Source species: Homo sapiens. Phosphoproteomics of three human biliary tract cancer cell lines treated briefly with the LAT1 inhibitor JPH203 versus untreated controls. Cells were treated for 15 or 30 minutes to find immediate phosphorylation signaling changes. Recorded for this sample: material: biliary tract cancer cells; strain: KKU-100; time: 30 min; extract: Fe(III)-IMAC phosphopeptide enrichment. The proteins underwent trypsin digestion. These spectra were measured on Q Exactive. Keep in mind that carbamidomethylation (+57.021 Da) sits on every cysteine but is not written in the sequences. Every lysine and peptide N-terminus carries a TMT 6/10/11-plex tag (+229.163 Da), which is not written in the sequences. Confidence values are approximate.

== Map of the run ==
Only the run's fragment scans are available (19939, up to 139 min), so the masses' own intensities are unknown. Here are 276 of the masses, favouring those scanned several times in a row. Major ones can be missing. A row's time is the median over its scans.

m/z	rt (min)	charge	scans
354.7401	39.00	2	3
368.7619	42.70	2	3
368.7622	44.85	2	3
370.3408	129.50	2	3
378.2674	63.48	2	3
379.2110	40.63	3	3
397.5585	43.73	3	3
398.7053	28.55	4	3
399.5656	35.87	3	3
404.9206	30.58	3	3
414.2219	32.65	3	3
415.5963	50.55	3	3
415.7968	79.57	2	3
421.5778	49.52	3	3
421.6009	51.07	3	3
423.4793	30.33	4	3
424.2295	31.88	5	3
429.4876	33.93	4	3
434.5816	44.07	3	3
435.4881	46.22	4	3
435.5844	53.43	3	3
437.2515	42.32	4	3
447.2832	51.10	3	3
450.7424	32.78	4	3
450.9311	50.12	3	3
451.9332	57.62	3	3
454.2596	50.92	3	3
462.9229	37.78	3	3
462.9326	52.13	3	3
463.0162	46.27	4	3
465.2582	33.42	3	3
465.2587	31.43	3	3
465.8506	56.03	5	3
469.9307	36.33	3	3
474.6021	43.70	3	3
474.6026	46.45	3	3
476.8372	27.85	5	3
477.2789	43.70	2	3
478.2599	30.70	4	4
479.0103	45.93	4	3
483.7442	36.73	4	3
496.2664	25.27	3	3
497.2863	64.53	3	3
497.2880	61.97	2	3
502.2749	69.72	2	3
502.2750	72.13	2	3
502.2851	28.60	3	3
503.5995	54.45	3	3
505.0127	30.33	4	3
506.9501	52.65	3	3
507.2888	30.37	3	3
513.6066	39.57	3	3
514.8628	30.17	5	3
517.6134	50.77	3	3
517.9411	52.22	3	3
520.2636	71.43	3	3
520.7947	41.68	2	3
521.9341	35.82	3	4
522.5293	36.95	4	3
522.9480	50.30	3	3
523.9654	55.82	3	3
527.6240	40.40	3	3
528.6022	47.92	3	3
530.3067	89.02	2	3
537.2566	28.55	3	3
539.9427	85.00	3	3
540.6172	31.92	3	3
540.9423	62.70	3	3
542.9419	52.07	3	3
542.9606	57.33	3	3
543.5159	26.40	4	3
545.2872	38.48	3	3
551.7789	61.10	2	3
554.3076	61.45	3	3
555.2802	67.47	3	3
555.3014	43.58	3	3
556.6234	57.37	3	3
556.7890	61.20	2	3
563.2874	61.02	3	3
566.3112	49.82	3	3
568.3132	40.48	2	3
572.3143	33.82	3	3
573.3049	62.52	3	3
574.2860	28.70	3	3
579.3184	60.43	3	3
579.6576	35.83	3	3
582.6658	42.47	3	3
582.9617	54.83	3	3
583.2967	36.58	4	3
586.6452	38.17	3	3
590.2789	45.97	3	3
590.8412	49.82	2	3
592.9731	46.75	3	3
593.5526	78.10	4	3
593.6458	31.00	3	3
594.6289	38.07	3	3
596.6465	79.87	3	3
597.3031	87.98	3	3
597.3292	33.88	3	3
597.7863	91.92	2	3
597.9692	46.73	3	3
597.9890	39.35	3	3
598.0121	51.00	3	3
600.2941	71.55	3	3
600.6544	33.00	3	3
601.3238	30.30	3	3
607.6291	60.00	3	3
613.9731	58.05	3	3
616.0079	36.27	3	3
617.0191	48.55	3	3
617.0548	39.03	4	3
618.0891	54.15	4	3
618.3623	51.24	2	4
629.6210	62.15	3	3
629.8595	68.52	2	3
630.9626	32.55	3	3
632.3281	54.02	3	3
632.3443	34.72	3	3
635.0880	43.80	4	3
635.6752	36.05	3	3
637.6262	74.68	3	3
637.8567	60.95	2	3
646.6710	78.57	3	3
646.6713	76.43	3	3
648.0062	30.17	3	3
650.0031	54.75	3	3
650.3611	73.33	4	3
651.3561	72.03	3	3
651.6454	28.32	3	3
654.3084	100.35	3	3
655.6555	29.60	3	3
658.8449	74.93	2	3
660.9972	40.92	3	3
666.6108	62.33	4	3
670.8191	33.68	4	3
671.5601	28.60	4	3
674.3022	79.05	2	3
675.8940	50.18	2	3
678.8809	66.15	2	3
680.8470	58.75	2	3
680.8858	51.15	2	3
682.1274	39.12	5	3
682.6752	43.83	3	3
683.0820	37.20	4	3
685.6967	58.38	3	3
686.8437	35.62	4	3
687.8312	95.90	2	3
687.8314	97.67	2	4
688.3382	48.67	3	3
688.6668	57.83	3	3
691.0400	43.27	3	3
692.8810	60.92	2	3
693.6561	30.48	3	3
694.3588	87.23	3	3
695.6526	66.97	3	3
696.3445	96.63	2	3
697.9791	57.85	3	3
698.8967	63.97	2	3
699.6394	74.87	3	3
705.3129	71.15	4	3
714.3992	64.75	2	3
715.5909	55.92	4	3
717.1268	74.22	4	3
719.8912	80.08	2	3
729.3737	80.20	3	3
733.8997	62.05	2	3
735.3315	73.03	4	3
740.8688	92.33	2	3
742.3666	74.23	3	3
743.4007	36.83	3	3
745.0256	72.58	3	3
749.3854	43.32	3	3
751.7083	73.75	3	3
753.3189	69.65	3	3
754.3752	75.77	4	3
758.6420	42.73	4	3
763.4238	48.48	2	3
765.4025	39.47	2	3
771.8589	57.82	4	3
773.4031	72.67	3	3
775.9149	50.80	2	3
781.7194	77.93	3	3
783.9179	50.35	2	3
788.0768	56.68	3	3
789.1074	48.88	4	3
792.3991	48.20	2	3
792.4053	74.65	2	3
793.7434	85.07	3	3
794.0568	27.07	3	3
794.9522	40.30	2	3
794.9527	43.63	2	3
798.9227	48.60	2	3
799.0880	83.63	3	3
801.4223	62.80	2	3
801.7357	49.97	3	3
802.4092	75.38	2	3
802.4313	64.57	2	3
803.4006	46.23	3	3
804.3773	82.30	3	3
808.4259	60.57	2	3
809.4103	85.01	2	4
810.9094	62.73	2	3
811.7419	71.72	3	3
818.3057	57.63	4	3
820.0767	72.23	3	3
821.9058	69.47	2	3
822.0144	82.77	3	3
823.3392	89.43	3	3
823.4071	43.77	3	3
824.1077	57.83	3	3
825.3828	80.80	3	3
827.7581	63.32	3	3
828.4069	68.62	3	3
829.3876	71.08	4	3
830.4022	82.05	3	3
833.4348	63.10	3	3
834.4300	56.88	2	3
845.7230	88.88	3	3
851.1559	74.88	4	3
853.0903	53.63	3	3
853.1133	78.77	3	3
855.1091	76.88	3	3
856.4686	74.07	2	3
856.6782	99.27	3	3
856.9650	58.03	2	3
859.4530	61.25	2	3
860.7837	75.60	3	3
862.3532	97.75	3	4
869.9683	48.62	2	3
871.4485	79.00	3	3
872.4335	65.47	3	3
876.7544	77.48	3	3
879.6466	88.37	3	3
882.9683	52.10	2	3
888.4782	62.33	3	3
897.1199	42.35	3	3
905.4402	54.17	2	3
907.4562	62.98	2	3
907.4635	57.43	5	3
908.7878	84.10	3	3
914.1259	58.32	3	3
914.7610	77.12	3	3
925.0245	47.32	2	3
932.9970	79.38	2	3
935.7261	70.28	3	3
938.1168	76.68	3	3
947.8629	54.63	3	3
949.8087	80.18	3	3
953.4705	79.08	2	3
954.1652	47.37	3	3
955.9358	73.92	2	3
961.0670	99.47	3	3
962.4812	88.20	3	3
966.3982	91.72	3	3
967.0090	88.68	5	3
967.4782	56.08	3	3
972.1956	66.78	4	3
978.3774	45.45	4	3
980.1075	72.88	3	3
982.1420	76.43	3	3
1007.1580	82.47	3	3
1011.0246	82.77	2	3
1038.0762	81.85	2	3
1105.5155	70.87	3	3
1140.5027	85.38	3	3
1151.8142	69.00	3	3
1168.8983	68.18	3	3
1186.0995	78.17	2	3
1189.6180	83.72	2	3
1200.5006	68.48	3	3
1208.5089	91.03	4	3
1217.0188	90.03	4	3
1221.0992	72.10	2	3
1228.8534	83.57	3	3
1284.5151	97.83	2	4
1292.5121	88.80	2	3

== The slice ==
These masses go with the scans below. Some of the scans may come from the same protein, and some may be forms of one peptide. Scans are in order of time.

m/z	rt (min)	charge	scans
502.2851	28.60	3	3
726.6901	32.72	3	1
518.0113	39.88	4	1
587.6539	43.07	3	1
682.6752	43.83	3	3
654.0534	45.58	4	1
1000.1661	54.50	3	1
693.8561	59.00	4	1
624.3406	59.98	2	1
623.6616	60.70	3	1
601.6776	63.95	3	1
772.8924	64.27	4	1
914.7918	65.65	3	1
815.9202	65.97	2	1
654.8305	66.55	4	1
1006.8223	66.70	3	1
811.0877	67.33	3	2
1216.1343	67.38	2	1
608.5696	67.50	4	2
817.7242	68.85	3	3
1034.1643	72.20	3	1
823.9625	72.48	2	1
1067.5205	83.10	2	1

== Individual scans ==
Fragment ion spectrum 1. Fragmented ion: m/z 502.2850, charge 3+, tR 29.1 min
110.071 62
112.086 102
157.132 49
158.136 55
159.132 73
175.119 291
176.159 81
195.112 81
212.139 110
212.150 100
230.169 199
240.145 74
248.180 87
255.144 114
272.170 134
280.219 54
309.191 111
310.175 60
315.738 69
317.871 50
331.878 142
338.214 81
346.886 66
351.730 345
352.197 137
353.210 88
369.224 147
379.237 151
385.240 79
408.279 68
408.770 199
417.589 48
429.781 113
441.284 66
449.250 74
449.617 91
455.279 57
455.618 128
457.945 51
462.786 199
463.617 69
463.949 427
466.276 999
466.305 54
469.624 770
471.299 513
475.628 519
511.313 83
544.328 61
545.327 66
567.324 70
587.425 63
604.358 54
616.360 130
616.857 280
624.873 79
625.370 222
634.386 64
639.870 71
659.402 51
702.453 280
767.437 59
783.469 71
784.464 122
Sequences that fit:
1. KDRT(+79.97)PPPR 99%
Ions assigned: 175.119 (y1), 272.170 (y2), 369.224 (y3), 466.276 (y4), 587.425 (b1), 702.453 (b2), 351.730 (b2²⁺), 429.781 (b3²⁺), 255.144 (y2-NH3), 352.197 (y3-NH3), 449.250 (y4-NH3), 353.210 (y6-H3PO4²⁺), 471.299 (b4-H3PO4²⁺), 469.624 (prec-H3PO4³⁺), 195.112 (int(PP)), 112.086 (immonium R-NH3), 230.169 (tag ion)

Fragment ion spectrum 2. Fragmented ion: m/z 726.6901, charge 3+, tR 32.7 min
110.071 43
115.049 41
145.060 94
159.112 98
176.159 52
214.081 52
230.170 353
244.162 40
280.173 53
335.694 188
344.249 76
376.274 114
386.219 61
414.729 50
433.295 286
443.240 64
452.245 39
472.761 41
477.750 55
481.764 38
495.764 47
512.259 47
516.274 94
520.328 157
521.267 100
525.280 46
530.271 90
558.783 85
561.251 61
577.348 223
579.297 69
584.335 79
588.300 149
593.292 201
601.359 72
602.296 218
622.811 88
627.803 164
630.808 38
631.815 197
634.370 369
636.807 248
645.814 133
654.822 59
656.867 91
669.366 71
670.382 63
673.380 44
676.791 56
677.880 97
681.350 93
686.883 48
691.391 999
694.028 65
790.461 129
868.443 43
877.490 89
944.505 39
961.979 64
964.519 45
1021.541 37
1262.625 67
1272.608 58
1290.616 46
Sequences that fit:
1. RTNS(+79.97)TGGSSGSSVGGGSGK 95%
Ions assigned: 376.274 (y1), 433.295 (y2), 520.328 (y3), 577.348 (y4), 634.370 (y5), 691.391 (y6), 790.461 (y7), 877.490 (y8), 964.519 (y9), 1021.541 (y10), 244.162 (b2²⁺), 601.359 (b3), 280.173 (y4-H2O²⁺), 673.380 (y6-H2O), 584.335 (b3-NH3), 670.382 (b4-H3PO4), 335.694 (b4-H3PO4²⁺), 386.219 (b5-H3PO4²⁺), 414.729 (b6-H3PO4²⁺), 443.240 (b7-H3PO4²⁺), 530.271 (b9-H3PO4²⁺), 558.783 (b10-H3PO4²⁺), 602.296 (b11-H3PO4²⁺), 1290.616 (b12-H3PO4), 645.814 (b12-H3PO4²⁺), 694.028 (prec-H3PO4³⁺), 115.049 (int(GG)), 145.060 (int(GS)), 230.170 (tag ion)

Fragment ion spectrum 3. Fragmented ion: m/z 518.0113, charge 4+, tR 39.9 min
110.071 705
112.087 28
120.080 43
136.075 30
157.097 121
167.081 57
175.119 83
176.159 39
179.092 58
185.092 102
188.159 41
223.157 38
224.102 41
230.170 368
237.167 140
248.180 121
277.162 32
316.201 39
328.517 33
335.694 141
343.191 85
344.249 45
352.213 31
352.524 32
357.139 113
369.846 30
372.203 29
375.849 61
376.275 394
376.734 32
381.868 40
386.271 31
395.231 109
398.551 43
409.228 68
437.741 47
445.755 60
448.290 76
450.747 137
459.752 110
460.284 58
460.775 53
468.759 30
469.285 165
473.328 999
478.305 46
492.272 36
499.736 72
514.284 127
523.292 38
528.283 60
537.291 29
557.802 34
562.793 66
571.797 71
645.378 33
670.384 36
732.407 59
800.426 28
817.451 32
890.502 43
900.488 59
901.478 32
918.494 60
Sequences that fit:
1. RSQS(+79.97)FTHSPSGDPK 65%
2. RS(+79.97)QSFTHSPSGDPK 30%
Positional isomers that this scan does not fully resolve.
Ions assigned, assuming the first: 376.275 (y1), 473.328 (y2), 237.167 (y2²⁺), 645.378 (y4), 732.407 (y5), 386.271 (b1), 670.384 (b4-H3PO4), 335.694 (b4-H3PO4²⁺), 817.451 (b5-H3PO4), 409.228 (b5-H3PO4²⁺), 918.494 (b6-H3PO4), 459.752 (b6-H3PO4²⁺), 499.736 (b6-H2O²⁺), 528.283 (b7-H3PO4²⁺), 571.797 (b8-H3PO4²⁺), 157.097 (int(SP-CO)), 167.081 (int(SP-H2O)), 185.092 (int(SP)), 357.139 (int(PSGD)), 110.071 (immonium H), 112.087 (immonium R-NH3), 120.080 (immonium F), 230.170 (tag ion)

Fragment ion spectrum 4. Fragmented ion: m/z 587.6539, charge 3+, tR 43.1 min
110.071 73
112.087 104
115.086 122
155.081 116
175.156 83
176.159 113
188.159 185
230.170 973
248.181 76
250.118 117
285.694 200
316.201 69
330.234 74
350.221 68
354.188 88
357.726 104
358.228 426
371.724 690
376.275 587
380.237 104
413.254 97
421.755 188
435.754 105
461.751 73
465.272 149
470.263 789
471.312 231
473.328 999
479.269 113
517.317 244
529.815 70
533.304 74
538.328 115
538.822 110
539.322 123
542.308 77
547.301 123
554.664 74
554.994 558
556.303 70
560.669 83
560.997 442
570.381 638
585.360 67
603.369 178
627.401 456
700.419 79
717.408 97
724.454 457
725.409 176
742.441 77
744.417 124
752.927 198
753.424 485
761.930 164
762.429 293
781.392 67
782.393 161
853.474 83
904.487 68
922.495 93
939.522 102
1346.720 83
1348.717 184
Sequences that fit:
1. QLDRQS(+79.97)PGPPK 99%
Ions assigned: 376.275 (y1), 473.328 (y2), 570.381 (y3), 285.694 (y3²⁺), 627.401 (y4), 724.454 (y5), 358.228 (b1), 471.312 (b2), 742.441 (b4), 371.724 (b4²⁺), 435.754 (b5²⁺), 539.322 (y8-H3PO4²⁺), 725.409 (b4-NH3), 853.474 (b5-NH3), 939.522 (b6-H3PO4), 470.263 (b6-H3PO4²⁺), 547.301 (b8-H3PO4²⁺), 330.234 (a1), 554.994 (prec-H3PO4³⁺), 155.081 (int(PG)), 112.087 (immonium R-NH3), 230.170 (tag ion)

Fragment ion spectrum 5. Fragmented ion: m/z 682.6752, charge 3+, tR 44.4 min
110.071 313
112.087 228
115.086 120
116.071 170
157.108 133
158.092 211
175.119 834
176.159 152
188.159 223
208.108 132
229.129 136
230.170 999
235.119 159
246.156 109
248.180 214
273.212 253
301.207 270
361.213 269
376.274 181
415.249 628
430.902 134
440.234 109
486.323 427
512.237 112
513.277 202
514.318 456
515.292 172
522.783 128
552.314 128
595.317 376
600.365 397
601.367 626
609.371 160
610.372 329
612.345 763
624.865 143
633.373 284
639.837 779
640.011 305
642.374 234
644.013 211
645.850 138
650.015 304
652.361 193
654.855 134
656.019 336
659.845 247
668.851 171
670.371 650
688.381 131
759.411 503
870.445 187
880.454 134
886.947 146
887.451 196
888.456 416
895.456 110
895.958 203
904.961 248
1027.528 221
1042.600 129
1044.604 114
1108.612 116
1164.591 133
Sequences that fit:
1. ANVSS(+79.97)PHREFPPATAR 75%
2. ANVS(+79.97)SPHREFPPATAR 20%
Positional isomers that this scan does not fully resolve.
Ions assigned, assuming the first: 175.119 (y1), 246.156 (y2), 515.292 (y5), 612.345 (y6), 759.411 (y7), 888.456 (y8), 522.783 (y9²⁺), 639.837 (y11²⁺), 301.207 (b1), 415.249 (b2), 514.318 (b3), 157.108 (y1-H2O), 158.092 (y1-NH3), 229.129 (y2-NH3), 595.317 (y6-NH3), 870.445 (y8-H2O), 1027.528 (y9-NH3), 1164.591 (y10-NH3), 670.371 (b5-H3PO4), 668.851 (b10-H3PO4²⁺), 273.212 (a1), 486.323 (a3), 650.015 (prec-H3PO4³⁺), 235.119 (int(PH)), 110.071 (immonium H), 112.087 (immonium R-NH3), 230.170 (tag ion)

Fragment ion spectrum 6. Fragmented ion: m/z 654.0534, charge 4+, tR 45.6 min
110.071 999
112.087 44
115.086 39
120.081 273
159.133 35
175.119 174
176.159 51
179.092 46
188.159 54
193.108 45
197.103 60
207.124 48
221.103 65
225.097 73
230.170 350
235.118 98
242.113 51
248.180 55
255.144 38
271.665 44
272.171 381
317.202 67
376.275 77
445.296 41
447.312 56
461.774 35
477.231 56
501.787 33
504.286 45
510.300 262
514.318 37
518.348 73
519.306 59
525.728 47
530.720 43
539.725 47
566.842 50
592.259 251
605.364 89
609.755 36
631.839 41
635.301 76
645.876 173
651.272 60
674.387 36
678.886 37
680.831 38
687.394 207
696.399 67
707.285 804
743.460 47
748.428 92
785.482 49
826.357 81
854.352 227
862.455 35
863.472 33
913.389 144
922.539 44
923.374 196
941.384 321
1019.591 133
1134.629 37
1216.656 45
Sequences that fit:
1. SCDDFSHM(+15.99)GTLPHSKS(+79.97)PR 95%
2. SCDDFSHM(+15.99)GTLPHS(+79.97)KSPR 5%
Positional isomers that this scan does not fully resolve.
Ions assigned, assuming the first: 175.119 (y1), 272.171 (y2), 317.202 (b1), 477.231 (b2), 592.259 (b3), 707.285 (b4), 854.352 (b5), 941.384 (b6), 539.725 (b7²⁺), 255.144 (y2-NH3), 785.482 (y5-H3PO4), 922.539 (y6-H3PO4), 461.774 (y6-H3PO4²⁺), 1019.591 (y7-H3PO4), 510.300 (y7-H3PO4²⁺), 566.842 (y8-H3PO4²⁺), 645.876 (y10-H3PO4²⁺), 923.374 (b6-H2O), 530.720 (b7-H2O²⁺), 826.357 (a5), 913.389 (a6), 197.103 (int(SH-CO)), 207.124 (int(PH-CO)), 225.097 (int(SH)), 235.118 (int(PH)), 445.296 (int(SK)), 110.071 (immonium H), 112.087 (immonium R-NH3), 120.081 (immonium F), 230.170 (tag ion)

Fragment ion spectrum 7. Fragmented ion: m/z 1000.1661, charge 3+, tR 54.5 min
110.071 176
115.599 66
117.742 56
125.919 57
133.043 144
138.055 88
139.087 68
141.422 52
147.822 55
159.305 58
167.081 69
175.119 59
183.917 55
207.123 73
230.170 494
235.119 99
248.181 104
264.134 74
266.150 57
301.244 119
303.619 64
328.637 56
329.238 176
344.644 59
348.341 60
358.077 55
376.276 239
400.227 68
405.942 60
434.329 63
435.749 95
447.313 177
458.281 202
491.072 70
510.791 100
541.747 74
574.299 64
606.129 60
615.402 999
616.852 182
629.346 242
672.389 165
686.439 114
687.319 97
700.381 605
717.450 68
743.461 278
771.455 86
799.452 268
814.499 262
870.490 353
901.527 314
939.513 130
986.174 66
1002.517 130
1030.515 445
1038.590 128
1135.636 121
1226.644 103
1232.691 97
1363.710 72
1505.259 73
Sequences that fit:
1. VEGNAVACPVSSAQS(+79.97)PPHSAGAPAAK 65%
2. VEGNAVACPVSS(+79.97)AQSPPHSAGAPAAK 15%
3. VEGNAVACPVS(+79.97)SAQSPPHSAGAPAAK 15%
Positional isomers that this scan does not fully resolve.
Ions assigned, assuming the first: 376.276 (y1), 447.313 (y2), 615.402 (y4), 686.439 (y5), 743.461 (y6), 814.499 (y7), 901.527 (y8), 1038.590 (y9), 1135.636 (y10), 1232.691 (y11), 616.852 (y11²⁺), 329.238 (b1), 458.281 (b2), 629.346 (b4), 700.381 (b5), 799.452 (b6), 870.490 (b7), 1030.515 (b8), 1226.644 (b10), 510.791 (y9-H2O²⁺), 301.244 (a1), 672.389 (a5), 771.455 (a6), 207.123 (int(PH-CO)), 235.119 (int(PH)), 110.071 (immonium H), 133.043 (immonium C(cam)), 230.170 (tag ion)

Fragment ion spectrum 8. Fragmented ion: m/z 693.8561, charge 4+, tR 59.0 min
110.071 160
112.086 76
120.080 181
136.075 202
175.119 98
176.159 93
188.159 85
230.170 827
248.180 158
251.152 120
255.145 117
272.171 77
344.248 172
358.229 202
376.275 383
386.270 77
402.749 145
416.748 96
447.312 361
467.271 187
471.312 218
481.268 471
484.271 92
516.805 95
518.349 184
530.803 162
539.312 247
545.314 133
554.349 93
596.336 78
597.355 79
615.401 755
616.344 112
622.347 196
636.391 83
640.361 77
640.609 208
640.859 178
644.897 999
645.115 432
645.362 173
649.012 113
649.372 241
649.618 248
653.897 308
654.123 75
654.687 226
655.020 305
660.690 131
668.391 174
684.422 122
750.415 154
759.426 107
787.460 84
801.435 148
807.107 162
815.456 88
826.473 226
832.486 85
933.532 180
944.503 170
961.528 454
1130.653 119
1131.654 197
Sequences that fit:
1. RDLAFEVPERGS(+79.97)RPAS(+79.97)PAAK 99%
Ions assigned: 376.275 (y1), 447.312 (y2), 518.349 (y3), 615.401 (y4), 386.270 (b1), 251.152 (b2²⁺), 832.486 (b5), 416.748 (b5²⁺), 961.528 (b6), 481.268 (b6²⁺), 530.803 (b7²⁺), 750.415 (b11²⁺), 684.422 (y5-H3PO4), 484.271 (b2-NH3), 597.355 (b3-NH3), 668.391 (b4-NH3), 815.456 (b5-NH3), 944.503 (b6-NH3), 933.532 (a6), 112.086 (immonium R-NH3), 120.080 (immonium F), 230.170 (tag ion)

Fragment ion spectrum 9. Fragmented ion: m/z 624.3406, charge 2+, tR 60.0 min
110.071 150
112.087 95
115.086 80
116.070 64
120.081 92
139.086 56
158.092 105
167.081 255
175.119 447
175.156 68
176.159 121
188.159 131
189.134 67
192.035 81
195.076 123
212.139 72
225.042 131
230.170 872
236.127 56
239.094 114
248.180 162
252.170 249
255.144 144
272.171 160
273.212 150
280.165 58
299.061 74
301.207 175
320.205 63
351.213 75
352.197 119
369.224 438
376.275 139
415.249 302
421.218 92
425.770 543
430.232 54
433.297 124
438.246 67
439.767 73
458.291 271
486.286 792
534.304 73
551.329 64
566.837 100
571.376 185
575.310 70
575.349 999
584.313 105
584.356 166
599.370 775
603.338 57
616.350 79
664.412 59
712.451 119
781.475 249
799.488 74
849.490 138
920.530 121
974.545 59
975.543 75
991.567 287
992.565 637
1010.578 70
Sequences that fit:
1. ANALLS(+79.97)PPR 99%
Ions assigned: 175.119 (y1), 272.171 (y2), 369.224 (y3), 301.207 (b1), 415.249 (b2), 486.286 (b3), 599.370 (b4), 712.451 (b5), 158.092 (y1-NH3), 255.144 (y2-NH3), 351.213 (y3-H2O), 352.197 (y3-NH3), 438.246 (y4-H3PO4), 551.329 (y5-H3PO4), 664.412 (y6-H3PO4), 849.490 (y8-H3PO4), 781.475 (b6-H3PO4), 273.212 (a1), 458.291 (a3), 571.376 (a4), 575.349 (prec-H3PO4²⁺), 112.087 (immonium R-NH3), 230.170 (tag ion)

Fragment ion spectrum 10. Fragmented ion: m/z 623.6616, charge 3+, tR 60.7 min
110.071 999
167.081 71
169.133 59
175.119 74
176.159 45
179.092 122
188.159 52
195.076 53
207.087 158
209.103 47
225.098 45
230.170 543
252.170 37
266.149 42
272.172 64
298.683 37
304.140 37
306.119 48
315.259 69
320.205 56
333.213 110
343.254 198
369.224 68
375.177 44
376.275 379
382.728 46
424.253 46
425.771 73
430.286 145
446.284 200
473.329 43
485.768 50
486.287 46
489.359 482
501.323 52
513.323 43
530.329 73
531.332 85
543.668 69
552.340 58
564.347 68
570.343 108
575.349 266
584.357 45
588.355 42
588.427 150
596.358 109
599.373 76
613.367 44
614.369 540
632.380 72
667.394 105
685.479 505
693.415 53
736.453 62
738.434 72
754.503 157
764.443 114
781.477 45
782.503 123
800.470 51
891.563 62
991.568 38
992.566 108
Sequences that fit:
1. LSTT(+79.97)PAHS(+79.97)PVLK 98%
Ions assigned: 376.275 (y1), 489.359 (y2), 588.427 (y3), 685.479 (y4), 343.254 (b1), 430.286 (b2), 531.332 (b3), 754.503 (y5-H3PO4), 891.563 (y6-H3PO4), 446.284 (y6-H3PO4²⁺), 530.329 (y8-H3PO4²⁺), 513.323 (b3-H2O), 614.369 (b4-H3PO4), 315.259 (a1), 209.103 (int(AH)), 110.071 (immonium H), 230.170 (tag ion)

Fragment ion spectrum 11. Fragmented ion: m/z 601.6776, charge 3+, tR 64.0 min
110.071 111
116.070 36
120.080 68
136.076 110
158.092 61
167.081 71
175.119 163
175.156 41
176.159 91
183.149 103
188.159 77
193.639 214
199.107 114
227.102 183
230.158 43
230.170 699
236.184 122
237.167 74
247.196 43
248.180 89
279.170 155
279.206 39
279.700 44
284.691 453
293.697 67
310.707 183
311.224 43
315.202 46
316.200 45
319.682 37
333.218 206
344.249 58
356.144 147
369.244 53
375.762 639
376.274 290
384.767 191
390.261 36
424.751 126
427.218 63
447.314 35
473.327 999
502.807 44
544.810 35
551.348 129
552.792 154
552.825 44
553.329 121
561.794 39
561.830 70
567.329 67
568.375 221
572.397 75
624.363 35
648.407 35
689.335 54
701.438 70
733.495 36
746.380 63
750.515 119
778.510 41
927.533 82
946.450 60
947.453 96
Sequences that fit:
1. RLS(+79.97)PIPEEVPK 99%
Ions assigned: 376.274 (y1), 473.327 (y2), 237.167 (y2²⁺), 572.397 (y3), 701.438 (y4), 927.533 (y6), 193.639 (b1²⁺), 568.375 (b3-H3PO4), 284.691 (b3-H3PO4²⁺), 746.380 (b4-NH3), 333.218 (b4-H3PO4²⁺), 778.510 (b5-H3PO4), 502.807 (b7-H3PO4²⁺), 567.329 (b8-H3PO4²⁺), 356.144 (int(PEE)), 230.170 (tag ion)

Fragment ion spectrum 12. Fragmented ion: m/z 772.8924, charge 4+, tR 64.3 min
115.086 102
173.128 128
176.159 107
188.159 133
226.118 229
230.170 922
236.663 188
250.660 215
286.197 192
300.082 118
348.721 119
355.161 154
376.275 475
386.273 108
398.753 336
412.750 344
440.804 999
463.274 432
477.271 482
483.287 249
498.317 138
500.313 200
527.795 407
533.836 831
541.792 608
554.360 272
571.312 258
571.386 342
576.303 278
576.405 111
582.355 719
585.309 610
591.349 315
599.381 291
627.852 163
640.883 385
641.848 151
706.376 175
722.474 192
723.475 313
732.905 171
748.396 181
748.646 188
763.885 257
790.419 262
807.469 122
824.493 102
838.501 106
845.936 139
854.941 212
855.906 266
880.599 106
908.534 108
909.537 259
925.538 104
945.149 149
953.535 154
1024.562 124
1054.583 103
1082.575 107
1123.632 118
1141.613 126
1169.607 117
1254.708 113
Sequences that fit:
1. RNSAAPVENCTPLSSVSRPLQMNETT 40%
Ions assigned: 386.273 (b1), 500.313 (b2), 250.660 (b2²⁺), 925.538 (b7), 463.274 (b7²⁺), 1054.583 (b8), 527.795 (b8²⁺), 763.885 (b12²⁺), 483.287 (b2-NH3), 576.303 (b9-NH3²⁺), 854.941 (b14-H2O²⁺), 230.170 (tag ion)

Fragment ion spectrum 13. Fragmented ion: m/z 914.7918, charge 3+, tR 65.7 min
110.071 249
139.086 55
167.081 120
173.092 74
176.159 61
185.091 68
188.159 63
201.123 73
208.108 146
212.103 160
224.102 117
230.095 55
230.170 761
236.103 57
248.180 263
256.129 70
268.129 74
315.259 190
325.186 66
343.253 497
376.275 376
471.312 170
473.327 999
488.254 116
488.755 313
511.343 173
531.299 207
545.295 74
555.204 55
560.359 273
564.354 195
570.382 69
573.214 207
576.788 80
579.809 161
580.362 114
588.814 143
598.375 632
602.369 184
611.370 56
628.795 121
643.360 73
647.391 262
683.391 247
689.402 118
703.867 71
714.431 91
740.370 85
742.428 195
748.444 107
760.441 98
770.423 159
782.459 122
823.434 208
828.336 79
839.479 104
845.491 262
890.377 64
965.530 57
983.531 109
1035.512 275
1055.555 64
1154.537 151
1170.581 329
Sequences that fit:
1. LPASPSGSEDLSSVSSS(+79.97)PTSSPK 45%
2. LPASPSGSEDLSSVS(+79.97)SSPTSSPK 15%
3. LPASPSGSEDLSSVSS(+79.97)SPTSSPK 15%
4. LPASPSGSEDLSS(+79.97)VSSSPTSSPK 10%
Positional isomers that this scan does not fully resolve.
Ions assigned, assuming the first: 376.275 (y1), 473.327 (y2), 560.359 (y3), 647.391 (y4), 748.444 (y5), 845.491 (y6), 343.253 (b1), 511.343 (b3), 598.375 (b4), 782.459 (b6), 839.479 (b7), 1055.555 (b9), 1170.581 (b10), 580.362 (b4-H2O), 315.259 (a1), 570.382 (a4), 256.129 (int(PAS)), 573.214 (int(PSGSED)), 230.170 (tag ion)

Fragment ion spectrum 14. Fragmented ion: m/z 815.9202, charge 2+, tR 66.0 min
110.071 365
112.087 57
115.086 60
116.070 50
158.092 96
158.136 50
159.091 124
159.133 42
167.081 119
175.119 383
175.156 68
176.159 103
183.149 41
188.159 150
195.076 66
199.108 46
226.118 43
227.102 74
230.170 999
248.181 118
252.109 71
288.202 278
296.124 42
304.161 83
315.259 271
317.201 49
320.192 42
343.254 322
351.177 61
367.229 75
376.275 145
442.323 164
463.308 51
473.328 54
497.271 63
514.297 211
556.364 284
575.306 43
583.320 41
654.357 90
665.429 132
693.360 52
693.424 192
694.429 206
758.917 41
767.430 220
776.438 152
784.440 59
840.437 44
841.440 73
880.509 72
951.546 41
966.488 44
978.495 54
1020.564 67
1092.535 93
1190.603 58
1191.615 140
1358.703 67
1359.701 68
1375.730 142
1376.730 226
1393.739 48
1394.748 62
Sequences that fit:
1. IVNHWAS(+79.97)PELR 99%
Ions assigned: 175.119 (y1), 288.202 (y2), 514.297 (y4), 343.254 (b1), 442.323 (b2), 556.364 (b3), 693.424 (b4), 158.092 (y1-NH3), 497.271 (y4-NH3), 583.320 (y5-H3PO4), 654.357 (y6-H3PO4), 840.437 (y7-H3PO4), 1190.603 (y10-H3PO4), 315.259 (a1), 665.429 (a4), 351.177 (int(VNH)), 110.071 (immonium H), 112.087 (immonium R-NH3), 159.091 (immonium W), 230.170 (tag ion)

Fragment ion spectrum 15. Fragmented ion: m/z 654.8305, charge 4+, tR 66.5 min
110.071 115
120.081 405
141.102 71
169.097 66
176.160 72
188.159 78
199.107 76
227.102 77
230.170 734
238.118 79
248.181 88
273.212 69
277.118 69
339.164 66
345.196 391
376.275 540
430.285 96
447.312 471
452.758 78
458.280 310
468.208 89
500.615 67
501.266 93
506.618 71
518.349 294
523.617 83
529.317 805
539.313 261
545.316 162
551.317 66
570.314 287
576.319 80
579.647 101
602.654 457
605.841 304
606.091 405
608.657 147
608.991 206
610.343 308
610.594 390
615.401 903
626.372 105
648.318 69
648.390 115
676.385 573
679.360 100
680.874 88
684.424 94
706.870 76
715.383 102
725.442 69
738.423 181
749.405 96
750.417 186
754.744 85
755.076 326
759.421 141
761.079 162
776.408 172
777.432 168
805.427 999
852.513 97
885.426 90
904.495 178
Compared with scan 8, the neutral mass is about 156.10 Da lighter. Recurring here: that scan's y1, y2, y3 and y4. Shifted by that mass: scan 8's b5 to 676.385 (b4 here), b6 to 805.427 (b5 here).
Sequences that fit:
1. DLAFEVPERGS(+79.97)RPAS(+79.97)PAAK 99%
Ions assigned: 376.275 (y1), 447.312 (y2), 518.349 (y3), 615.401 (y4), 345.196 (b1), 458.280 (b2), 529.317 (b3), 676.385 (b4), 805.427 (b5), 904.495 (b6), 684.424 (y5-H3PO4), 852.513 (y7-H3PO4), 706.870 (b11-H3PO4²⁺), 430.285 (a2), 648.390 (a4), 777.432 (a5), 141.102 (int(PA-CO)), 169.097 (int(PA)), 199.107 (int(PE-CO)), 227.102 (int(PE)), 277.118 (int(FE)), 120.081 (immonium F), 230.170 (tag ion)

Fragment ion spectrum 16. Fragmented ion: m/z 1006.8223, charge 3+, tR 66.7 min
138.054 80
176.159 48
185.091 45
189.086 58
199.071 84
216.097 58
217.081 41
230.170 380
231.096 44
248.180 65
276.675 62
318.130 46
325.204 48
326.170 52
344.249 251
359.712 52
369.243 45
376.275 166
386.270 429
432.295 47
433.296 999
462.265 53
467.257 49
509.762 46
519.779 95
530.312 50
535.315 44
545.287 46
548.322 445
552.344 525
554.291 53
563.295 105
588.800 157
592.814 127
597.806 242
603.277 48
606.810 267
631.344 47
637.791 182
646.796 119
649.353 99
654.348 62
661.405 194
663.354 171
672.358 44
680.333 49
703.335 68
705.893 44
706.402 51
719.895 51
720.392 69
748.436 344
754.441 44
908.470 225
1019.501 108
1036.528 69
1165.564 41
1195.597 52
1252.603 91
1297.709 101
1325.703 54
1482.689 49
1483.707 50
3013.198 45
Sequences that fit:
1. RPS(+79.97)PSSQSSSLLTESEQCSLDGK 90%
2. RPSPSSQS(+79.97)SSLLTESEQCSLDGK 5%
Positional isomers that this scan does not fully resolve.
Ions assigned, assuming the first: 376.275 (y1), 433.296 (y2), 548.322 (y3), 661.405 (y4), 748.436 (y5), 908.470 (y6), 1036.528 (y7), 1165.564 (y8), 1252.603 (y9), 1482.689 (y11), 386.270 (b1), 530.312 (y3-H2O), 1019.501 (y7-NH3), 509.762 (y7-H2O²⁺), 552.344 (b3-H3PO4), 276.675 (b3-H3PO4²⁺), 325.204 (b4-H3PO4²⁺), 519.779 (b8-H3PO4²⁺), 563.295 (b9-H3PO4²⁺), 603.277 (b9-H2O²⁺), 606.810 (b10-H3PO4²⁺), 646.796 (b10-H2O²⁺), 1325.703 (b11-H3PO4), 663.354 (b11-H3PO4²⁺), 703.335 (b11-H2O²⁺), 719.895 (b12-H3PO4²⁺), 185.091 (int(PS)), 189.086 (int(ES-CO)), 199.071 (int(ES-H2O)), 216.097 (int(SQ)), 217.081 (int(ES)), 231.096 (int(TE)), 318.130 (int(TES)), 230.170 (tag ion), 720.392 (b12-H3PO4²⁺ 13C)

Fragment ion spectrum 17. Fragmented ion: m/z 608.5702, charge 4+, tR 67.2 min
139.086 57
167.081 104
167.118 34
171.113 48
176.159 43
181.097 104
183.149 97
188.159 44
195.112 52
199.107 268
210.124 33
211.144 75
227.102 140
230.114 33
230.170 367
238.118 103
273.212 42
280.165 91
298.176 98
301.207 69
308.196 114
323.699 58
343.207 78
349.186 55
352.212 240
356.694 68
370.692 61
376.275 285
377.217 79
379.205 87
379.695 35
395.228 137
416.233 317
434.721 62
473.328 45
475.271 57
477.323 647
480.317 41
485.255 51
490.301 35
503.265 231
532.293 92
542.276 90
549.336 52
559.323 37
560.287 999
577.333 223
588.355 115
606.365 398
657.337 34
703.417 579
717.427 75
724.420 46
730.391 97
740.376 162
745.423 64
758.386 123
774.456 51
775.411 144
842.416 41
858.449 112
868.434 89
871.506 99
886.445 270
Sequences that fit:
1. ADSGPTQPPLSLS(+79.97)PAPETK 70%
2. ADSGPTQPPLS(+79.97)LSPAPETK 30%
Positional isomers that this scan does not fully resolve.
Ions assigned, assuming the first: 376.275 (y1), 477.323 (y2), 606.365 (y3), 703.417 (y4), 352.212 (y4²⁺), 774.456 (y5), 871.506 (y6), 301.207 (b1), 416.233 (b2), 503.265 (b3), 560.287 (b4), 657.337 (b5), 758.386 (b6), 886.445 (b7), 588.355 (y3-H2O), 343.207 (y4-H2O²⁺), 724.420 (y12-H3PO4²⁺), 485.255 (b3-H2O), 542.276 (b4-H2O), 740.376 (b6-H2O), 868.434 (b7-H2O), 273.212 (a1), 475.271 (a3), 532.293 (a4), 730.391 (a6), 858.449 (a7), 167.118 (int(PP-CO)), 171.113 (int(PT-CO)), 181.097 (int(PT-H2O)), 183.149 (int(PL-CO)), 195.112 (int(PP)), 199.107 (int(PT)), 211.144 (int(PL)), 227.102 (int(PE)), 230.114 (int(TQ)), 280.165 (int(PLS-H2O)), 298.176 (int(PLS)), 308.196 (int(PPL)), 395.228 (int(PPLS)), 230.170 (tag ion)

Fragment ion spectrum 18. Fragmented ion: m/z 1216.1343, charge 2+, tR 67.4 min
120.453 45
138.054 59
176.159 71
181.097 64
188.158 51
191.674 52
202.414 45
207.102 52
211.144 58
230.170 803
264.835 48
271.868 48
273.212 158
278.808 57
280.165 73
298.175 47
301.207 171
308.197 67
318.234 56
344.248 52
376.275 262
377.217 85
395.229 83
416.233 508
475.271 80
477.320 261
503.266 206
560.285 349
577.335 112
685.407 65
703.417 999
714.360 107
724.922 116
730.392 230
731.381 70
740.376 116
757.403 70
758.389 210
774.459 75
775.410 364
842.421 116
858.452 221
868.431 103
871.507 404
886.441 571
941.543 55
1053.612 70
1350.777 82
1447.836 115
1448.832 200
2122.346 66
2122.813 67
Sequences that fit:
1. ADSGPTQPPLSLS(+79.97)PAPETK 95%
2. ADSGPTQPPLS(+79.97)LSPAPETK 5%
Positional isomers that this scan does not fully resolve.
Ions assigned, assuming the first: 376.275 (y1), 477.320 (y2), 703.417 (y4), 774.459 (y5), 871.507 (y6), 301.207 (b1), 416.233 (b2), 503.266 (b3), 560.285 (b4), 758.389 (b6), 886.441 (b7), 685.407 (y4-H2O), 1053.612 (y8-H3PO4), 1350.777 (y11-H3PO4), 1447.836 (y12-H3PO4), 740.376 (b6-H2O), 868.431 (b7-H2O), 273.212 (a1), 475.271 (a3), 730.392 (a6), 858.452 (a7), 211.144 (int(PL)), 280.165 (int(PLS-H2O)), 298.175 (int(PLS)), 308.197 (int(PPL)), 395.229 (int(PPLS)), 230.170 (tag ion), 1448.832 (y12-H3PO4 13C)

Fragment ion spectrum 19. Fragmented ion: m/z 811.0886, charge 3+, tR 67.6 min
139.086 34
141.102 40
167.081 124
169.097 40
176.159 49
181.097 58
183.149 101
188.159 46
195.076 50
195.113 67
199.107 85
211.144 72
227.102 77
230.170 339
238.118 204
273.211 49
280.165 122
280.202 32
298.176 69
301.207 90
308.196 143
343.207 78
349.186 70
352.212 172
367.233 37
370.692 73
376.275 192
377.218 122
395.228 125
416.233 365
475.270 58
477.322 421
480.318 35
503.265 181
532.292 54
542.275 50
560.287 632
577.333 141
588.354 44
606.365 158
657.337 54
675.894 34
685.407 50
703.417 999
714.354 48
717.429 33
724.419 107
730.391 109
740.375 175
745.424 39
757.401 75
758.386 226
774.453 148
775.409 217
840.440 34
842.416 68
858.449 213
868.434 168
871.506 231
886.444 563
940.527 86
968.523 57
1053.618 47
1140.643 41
Same neutral mass as scan 18, at another charge and at about the same time. Shared peaks include that scan's b4, b6, b7, y1, y2, y4, y5 and y6.
Sequences that fit:
1. ADSGPTQPPLSLS(+79.97)PAPETK 95%
Ions assigned: 376.275 (y1), 477.322 (y2), 606.365 (y3), 703.417 (y4), 352.212 (y4²⁺), 774.453 (y5), 871.506 (y6), 301.207 (b1), 416.233 (b2), 503.265 (b3), 560.287 (b4), 657.337 (b5), 758.386 (b6), 886.444 (b7), 588.354 (y3-H2O), 685.407 (y4-H2O), 343.207 (y4-H2O²⁺), 940.527 (y7-H3PO4), 1053.618 (y8-H3PO4), 1140.643 (y9-H3PO4), 675.894 (y11-H3PO4²⁺), 724.419 (y12-H3PO4²⁺), 542.275 (b4-H2O), 740.375 (b6-H2O), 868.434 (b7-H2O), 273.211 (a1), 475.270 (a3), 532.292 (a4), 730.391 (a6), 858.449 (a7), 141.102 (int(PA-CO)), 169.097 (int(PA)), 181.097 (int(PT-H2O)), 183.149 (int(PL-CO)), 195.113 (int(PP)), 199.107 (int(PT)), 211.144 (int(PL)), 227.102 (int(PE)), 280.165 (int(PLS-H2O)), 298.176 (int(PLS)), 308.196 (int(PPL)), 395.228 (int(PPLS)), 230.170 (tag ion)

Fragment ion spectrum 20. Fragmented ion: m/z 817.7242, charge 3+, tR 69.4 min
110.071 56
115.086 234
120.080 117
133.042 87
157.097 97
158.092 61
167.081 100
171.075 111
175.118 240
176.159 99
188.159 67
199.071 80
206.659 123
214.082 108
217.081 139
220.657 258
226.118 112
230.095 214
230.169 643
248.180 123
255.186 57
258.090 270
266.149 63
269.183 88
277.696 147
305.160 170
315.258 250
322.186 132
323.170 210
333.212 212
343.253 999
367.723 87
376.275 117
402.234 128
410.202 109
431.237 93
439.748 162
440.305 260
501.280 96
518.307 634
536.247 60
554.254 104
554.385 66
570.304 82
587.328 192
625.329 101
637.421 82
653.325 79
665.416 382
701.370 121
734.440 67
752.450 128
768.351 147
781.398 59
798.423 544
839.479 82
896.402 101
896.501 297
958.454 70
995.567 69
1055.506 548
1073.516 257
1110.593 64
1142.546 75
Sequences that fit:
1. LPPQSSGVDTSPCPNS(+79.97)PVFR 99%
Ions assigned: 175.118 (y1), 322.186 (y2), 518.307 (y4), 896.402 (y7), 343.253 (b1), 440.305 (b2), 665.416 (b4), 752.450 (b5), 839.479 (b6), 896.501 (b7), 995.567 (b8), 1110.593 (b9), 158.092 (y1-NH3), 305.160 (y2-NH3), 501.280 (y4-NH3), 587.328 (y5-H3PO4), 701.370 (y6-H3PO4), 798.423 (y7-H3PO4), 958.454 (y8-H3PO4), 1055.506 (y9-H3PO4), 1142.546 (y10-H3PO4), 734.440 (b5-H2O), 315.258 (a1), 637.421 (a4), 157.097 (int(GV)), 199.071 (int(DT-H2O)), 217.081 (int(DT)), 226.118 (int(PQ)), 230.095 (int(PC-CO)), 258.090 (int(PC)), 323.170 (int(PPQ)), 410.202 (int(PPQS)), 554.254 (int(PPQSSG)), 120.080 (immonium F), 133.042 (immonium C(cam)), 230.169 (tag ion)

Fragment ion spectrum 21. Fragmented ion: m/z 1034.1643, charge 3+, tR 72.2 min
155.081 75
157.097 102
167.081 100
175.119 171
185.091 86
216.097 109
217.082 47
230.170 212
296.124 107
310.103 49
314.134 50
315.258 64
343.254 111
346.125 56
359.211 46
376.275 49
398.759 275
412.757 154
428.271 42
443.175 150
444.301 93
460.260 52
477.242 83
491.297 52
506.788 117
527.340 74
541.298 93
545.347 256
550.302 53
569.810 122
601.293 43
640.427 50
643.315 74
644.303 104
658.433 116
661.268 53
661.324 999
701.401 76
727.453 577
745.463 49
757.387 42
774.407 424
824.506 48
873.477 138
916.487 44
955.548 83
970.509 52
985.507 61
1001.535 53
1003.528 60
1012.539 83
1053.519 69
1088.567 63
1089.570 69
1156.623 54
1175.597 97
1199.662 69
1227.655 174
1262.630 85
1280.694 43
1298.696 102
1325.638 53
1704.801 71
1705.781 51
Sequences that fit:
1. ITTLS(+79.97)PMGSGAAPSEESSSQVLPSSSQR 99%
Ions assigned: 175.119 (y1), 477.242 (y4), 661.324 (y6), 774.407 (y7), 873.477 (y8), 1001.535 (y9), 1088.567 (y10), 1175.597 (y11), 1262.630 (y12), 1704.801 (y16), 343.254 (b1), 444.301 (b2), 545.347 (b3), 658.433 (b4), 1053.519 (b7), 1325.638 (b11), 643.315 (y6-H2O), 644.303 (y6-NH3), 757.387 (y7-NH3), 527.340 (b3-H2O), 640.427 (b4-H2O), 727.453 (b5-H3PO4), 824.506 (b6-H3PO4), 955.548 (b7-H3PO4), 1156.623 (b10-H3PO4), 1227.655 (b11-H3PO4), 1298.696 (b12-H3PO4), 315.258 (a1), 157.097 (int(PS-CO)), 167.081 (int(PS-H2O)), 185.091 (int(PS)), 216.097 (int(SQ)), 217.082 (int(SE)), 296.124 (int(PSE-H2O)), 314.134 (int(PSE)), 346.125 (int(SEE)), 443.175 (int(PSEE)), 230.170 (tag ion), 1089.570 (y10 13C)

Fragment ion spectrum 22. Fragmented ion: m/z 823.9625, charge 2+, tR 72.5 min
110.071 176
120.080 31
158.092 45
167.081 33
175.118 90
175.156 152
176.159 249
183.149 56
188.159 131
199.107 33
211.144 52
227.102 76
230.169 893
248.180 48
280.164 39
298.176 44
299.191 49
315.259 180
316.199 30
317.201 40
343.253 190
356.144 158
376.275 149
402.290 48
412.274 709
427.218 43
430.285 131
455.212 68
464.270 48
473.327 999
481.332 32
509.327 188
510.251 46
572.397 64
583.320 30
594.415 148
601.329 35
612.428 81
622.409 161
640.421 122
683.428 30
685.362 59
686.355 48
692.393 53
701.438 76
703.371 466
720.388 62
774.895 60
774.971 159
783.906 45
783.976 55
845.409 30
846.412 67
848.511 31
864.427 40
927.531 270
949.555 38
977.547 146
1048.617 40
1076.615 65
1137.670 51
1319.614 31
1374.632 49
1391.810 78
Against scan 11, the neutral mass is about 156.10 Da lighter. Shared peaks include scan 11's y1, y2, y3, y4 and y6.
Sequences that fit:
1. LS(+79.97)PIPEEVPK 99%
Ions assigned: 376.275 (y1), 473.327 (y2), 572.397 (y3), 701.438 (y4), 927.531 (y6), 464.270 (y6²⁺), 1137.670 (y8), 343.253 (b1), 510.251 (b2), 720.388 (b4), 683.428 (y4-H2O), 412.274 (b2-H3PO4), 509.327 (b3-H3PO4), 622.409 (b4-H3PO4), 848.511 (b6-H3PO4), 977.547 (b7-H3PO4), 1076.615 (b8-H3PO4), 315.259 (a1), 692.393 (a4), 774.971 (prec-H3PO4²⁺), 183.149 (int(PI-CO)), 199.107 (int(PE-CO)), 211.144 (int(PI)), 227.102 (int(PE)), 356.144 (int(PEE)), 455.212 (int(PEEV)), 230.169 (tag ion)

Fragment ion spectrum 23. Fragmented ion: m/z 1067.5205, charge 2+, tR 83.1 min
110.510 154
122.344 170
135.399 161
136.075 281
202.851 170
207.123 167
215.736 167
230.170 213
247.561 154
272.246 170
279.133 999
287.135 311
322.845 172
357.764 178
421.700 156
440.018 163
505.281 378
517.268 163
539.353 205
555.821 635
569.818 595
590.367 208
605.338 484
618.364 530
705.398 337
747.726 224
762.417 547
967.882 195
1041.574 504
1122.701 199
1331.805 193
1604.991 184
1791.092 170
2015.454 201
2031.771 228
Sequences that fit:
1. TSSISGPLS(+79.97)PAYTGQVPY 90%
Ions assigned: 279.133 (y2), 505.281 (b3), 618.364 (b4), 705.398 (b5), 762.417 (b6), 1041.574 (b9-H3PO4), 590.367 (a4), 287.135 (int(TGQ)), 136.075 (immonium Y), 230.170 (tag ion)

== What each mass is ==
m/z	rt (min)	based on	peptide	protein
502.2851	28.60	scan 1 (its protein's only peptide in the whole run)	KDRT(+79.97)PPPR	RPS26P11 (or a close relative) (rests on one peptide)
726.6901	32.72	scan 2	RTNS(+79.97)TGGSSGSSVGGGSGK	ERC1
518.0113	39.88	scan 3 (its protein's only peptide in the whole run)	RSQS(+79.97)FTHSPSGDPK (site uncertain)	CEP170B (rests on one peptide)
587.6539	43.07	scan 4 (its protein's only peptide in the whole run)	QLDRQS(+79.97)PGPPK	TMEM132A (rests on one peptide)
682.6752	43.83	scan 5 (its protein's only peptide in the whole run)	ANVSS(+79.97)PHREFPPATAR (site uncertain)	PSMF1 (rests on one peptide)
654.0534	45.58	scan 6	SCDDFSHM(+15.99)GTLPHSKS(+79.97)PR (site uncertain)	BCAR3
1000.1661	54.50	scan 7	VEGNAVACPVSSAQS(+79.97)PPHSAGAPAAK (site uncertain)	KMT2C
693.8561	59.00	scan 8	RDLAFEVPERGS(+79.97)RPAS(+79.97)PAAK	KANSL3
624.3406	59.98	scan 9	ANALLS(+79.97)PPR	ZC3H12A
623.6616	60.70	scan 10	LSTT(+79.97)PAHS(+79.97)PVLK	AMOTL1
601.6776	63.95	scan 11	RLS(+79.97)PIPEEVPK	RSF1
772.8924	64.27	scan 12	RNSAAPVENCTPLSSVSRPLQMNETT (only a guess)	KMT2C, if the peptide is right
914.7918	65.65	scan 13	LPASPSGSEDLSSVSSS(+79.97)PTSSPK (site uncertain)	KANSL3
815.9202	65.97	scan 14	IVNHWAS(+79.97)PELR	SEC16A
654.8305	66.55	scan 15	DLAFEVPERGS(+79.97)RPAS(+79.97)PAAK	KANSL3
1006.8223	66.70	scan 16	RPS(+79.97)PSSQSSSLLTESEQCSLDGK (site uncertain)	ZC3H12A
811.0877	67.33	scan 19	ADSGPTQPPLSLS(+79.97)PAPETK	SEC16A
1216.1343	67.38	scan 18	ADSGPTQPPLSLS(+79.97)PAPETK (site uncertain)	SEC16A
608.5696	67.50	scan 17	ADSGPTQPPLSLS(+79.97)PAPETK (site uncertain)	SEC16A
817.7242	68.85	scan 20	LPPQSSGVDTSPCPNS(+79.97)PVFR	BCAR3
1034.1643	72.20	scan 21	ITTLS(+79.97)PMGSGAAPSEESSSQVLPSSSQR	KANSL3
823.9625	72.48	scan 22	LS(+79.97)PIPEEVPK	RSF1
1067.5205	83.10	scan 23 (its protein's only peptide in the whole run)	TSSISGPLS(+79.97)PAYTGQVPY	SPTBN1 (rests on one peptide)

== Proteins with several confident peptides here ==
- Scans 6 and 20: 2 peptides of Breast cancer anti-estrogen resistance protein 3 (BCAR3, O75815). These scans cover residues 63-80 and 348-367 of its 825 residues.
- Scans 8, 13, 15 and 21: 4 peptides of KAT8 regulatory NSL complex subunit 3 (KANSL3, Q9P2N6). These scans cover residues 500-542 and 872-899 of its 904 residues.
- Scans 9 and 16: 2 peptides of Endoribonuclease ZC3H12A (ZC3H12A, Q5D1E8). These scans cover residues 339-347 and 357-379 of its 599 residues.
- Scans 11 and 22: 2 peptides of Remodeling and spacing factor 1 (RSF1, Q96T23). These scans cover residues 602-612 of its 1441 residues.
- Scans 14, 17, 18 and 19: 2 peptides of Protein transport protein Sec16A (SEC16A, O15027). These scans cover residues 308-318 and 2071-2089 of its 2357 residues.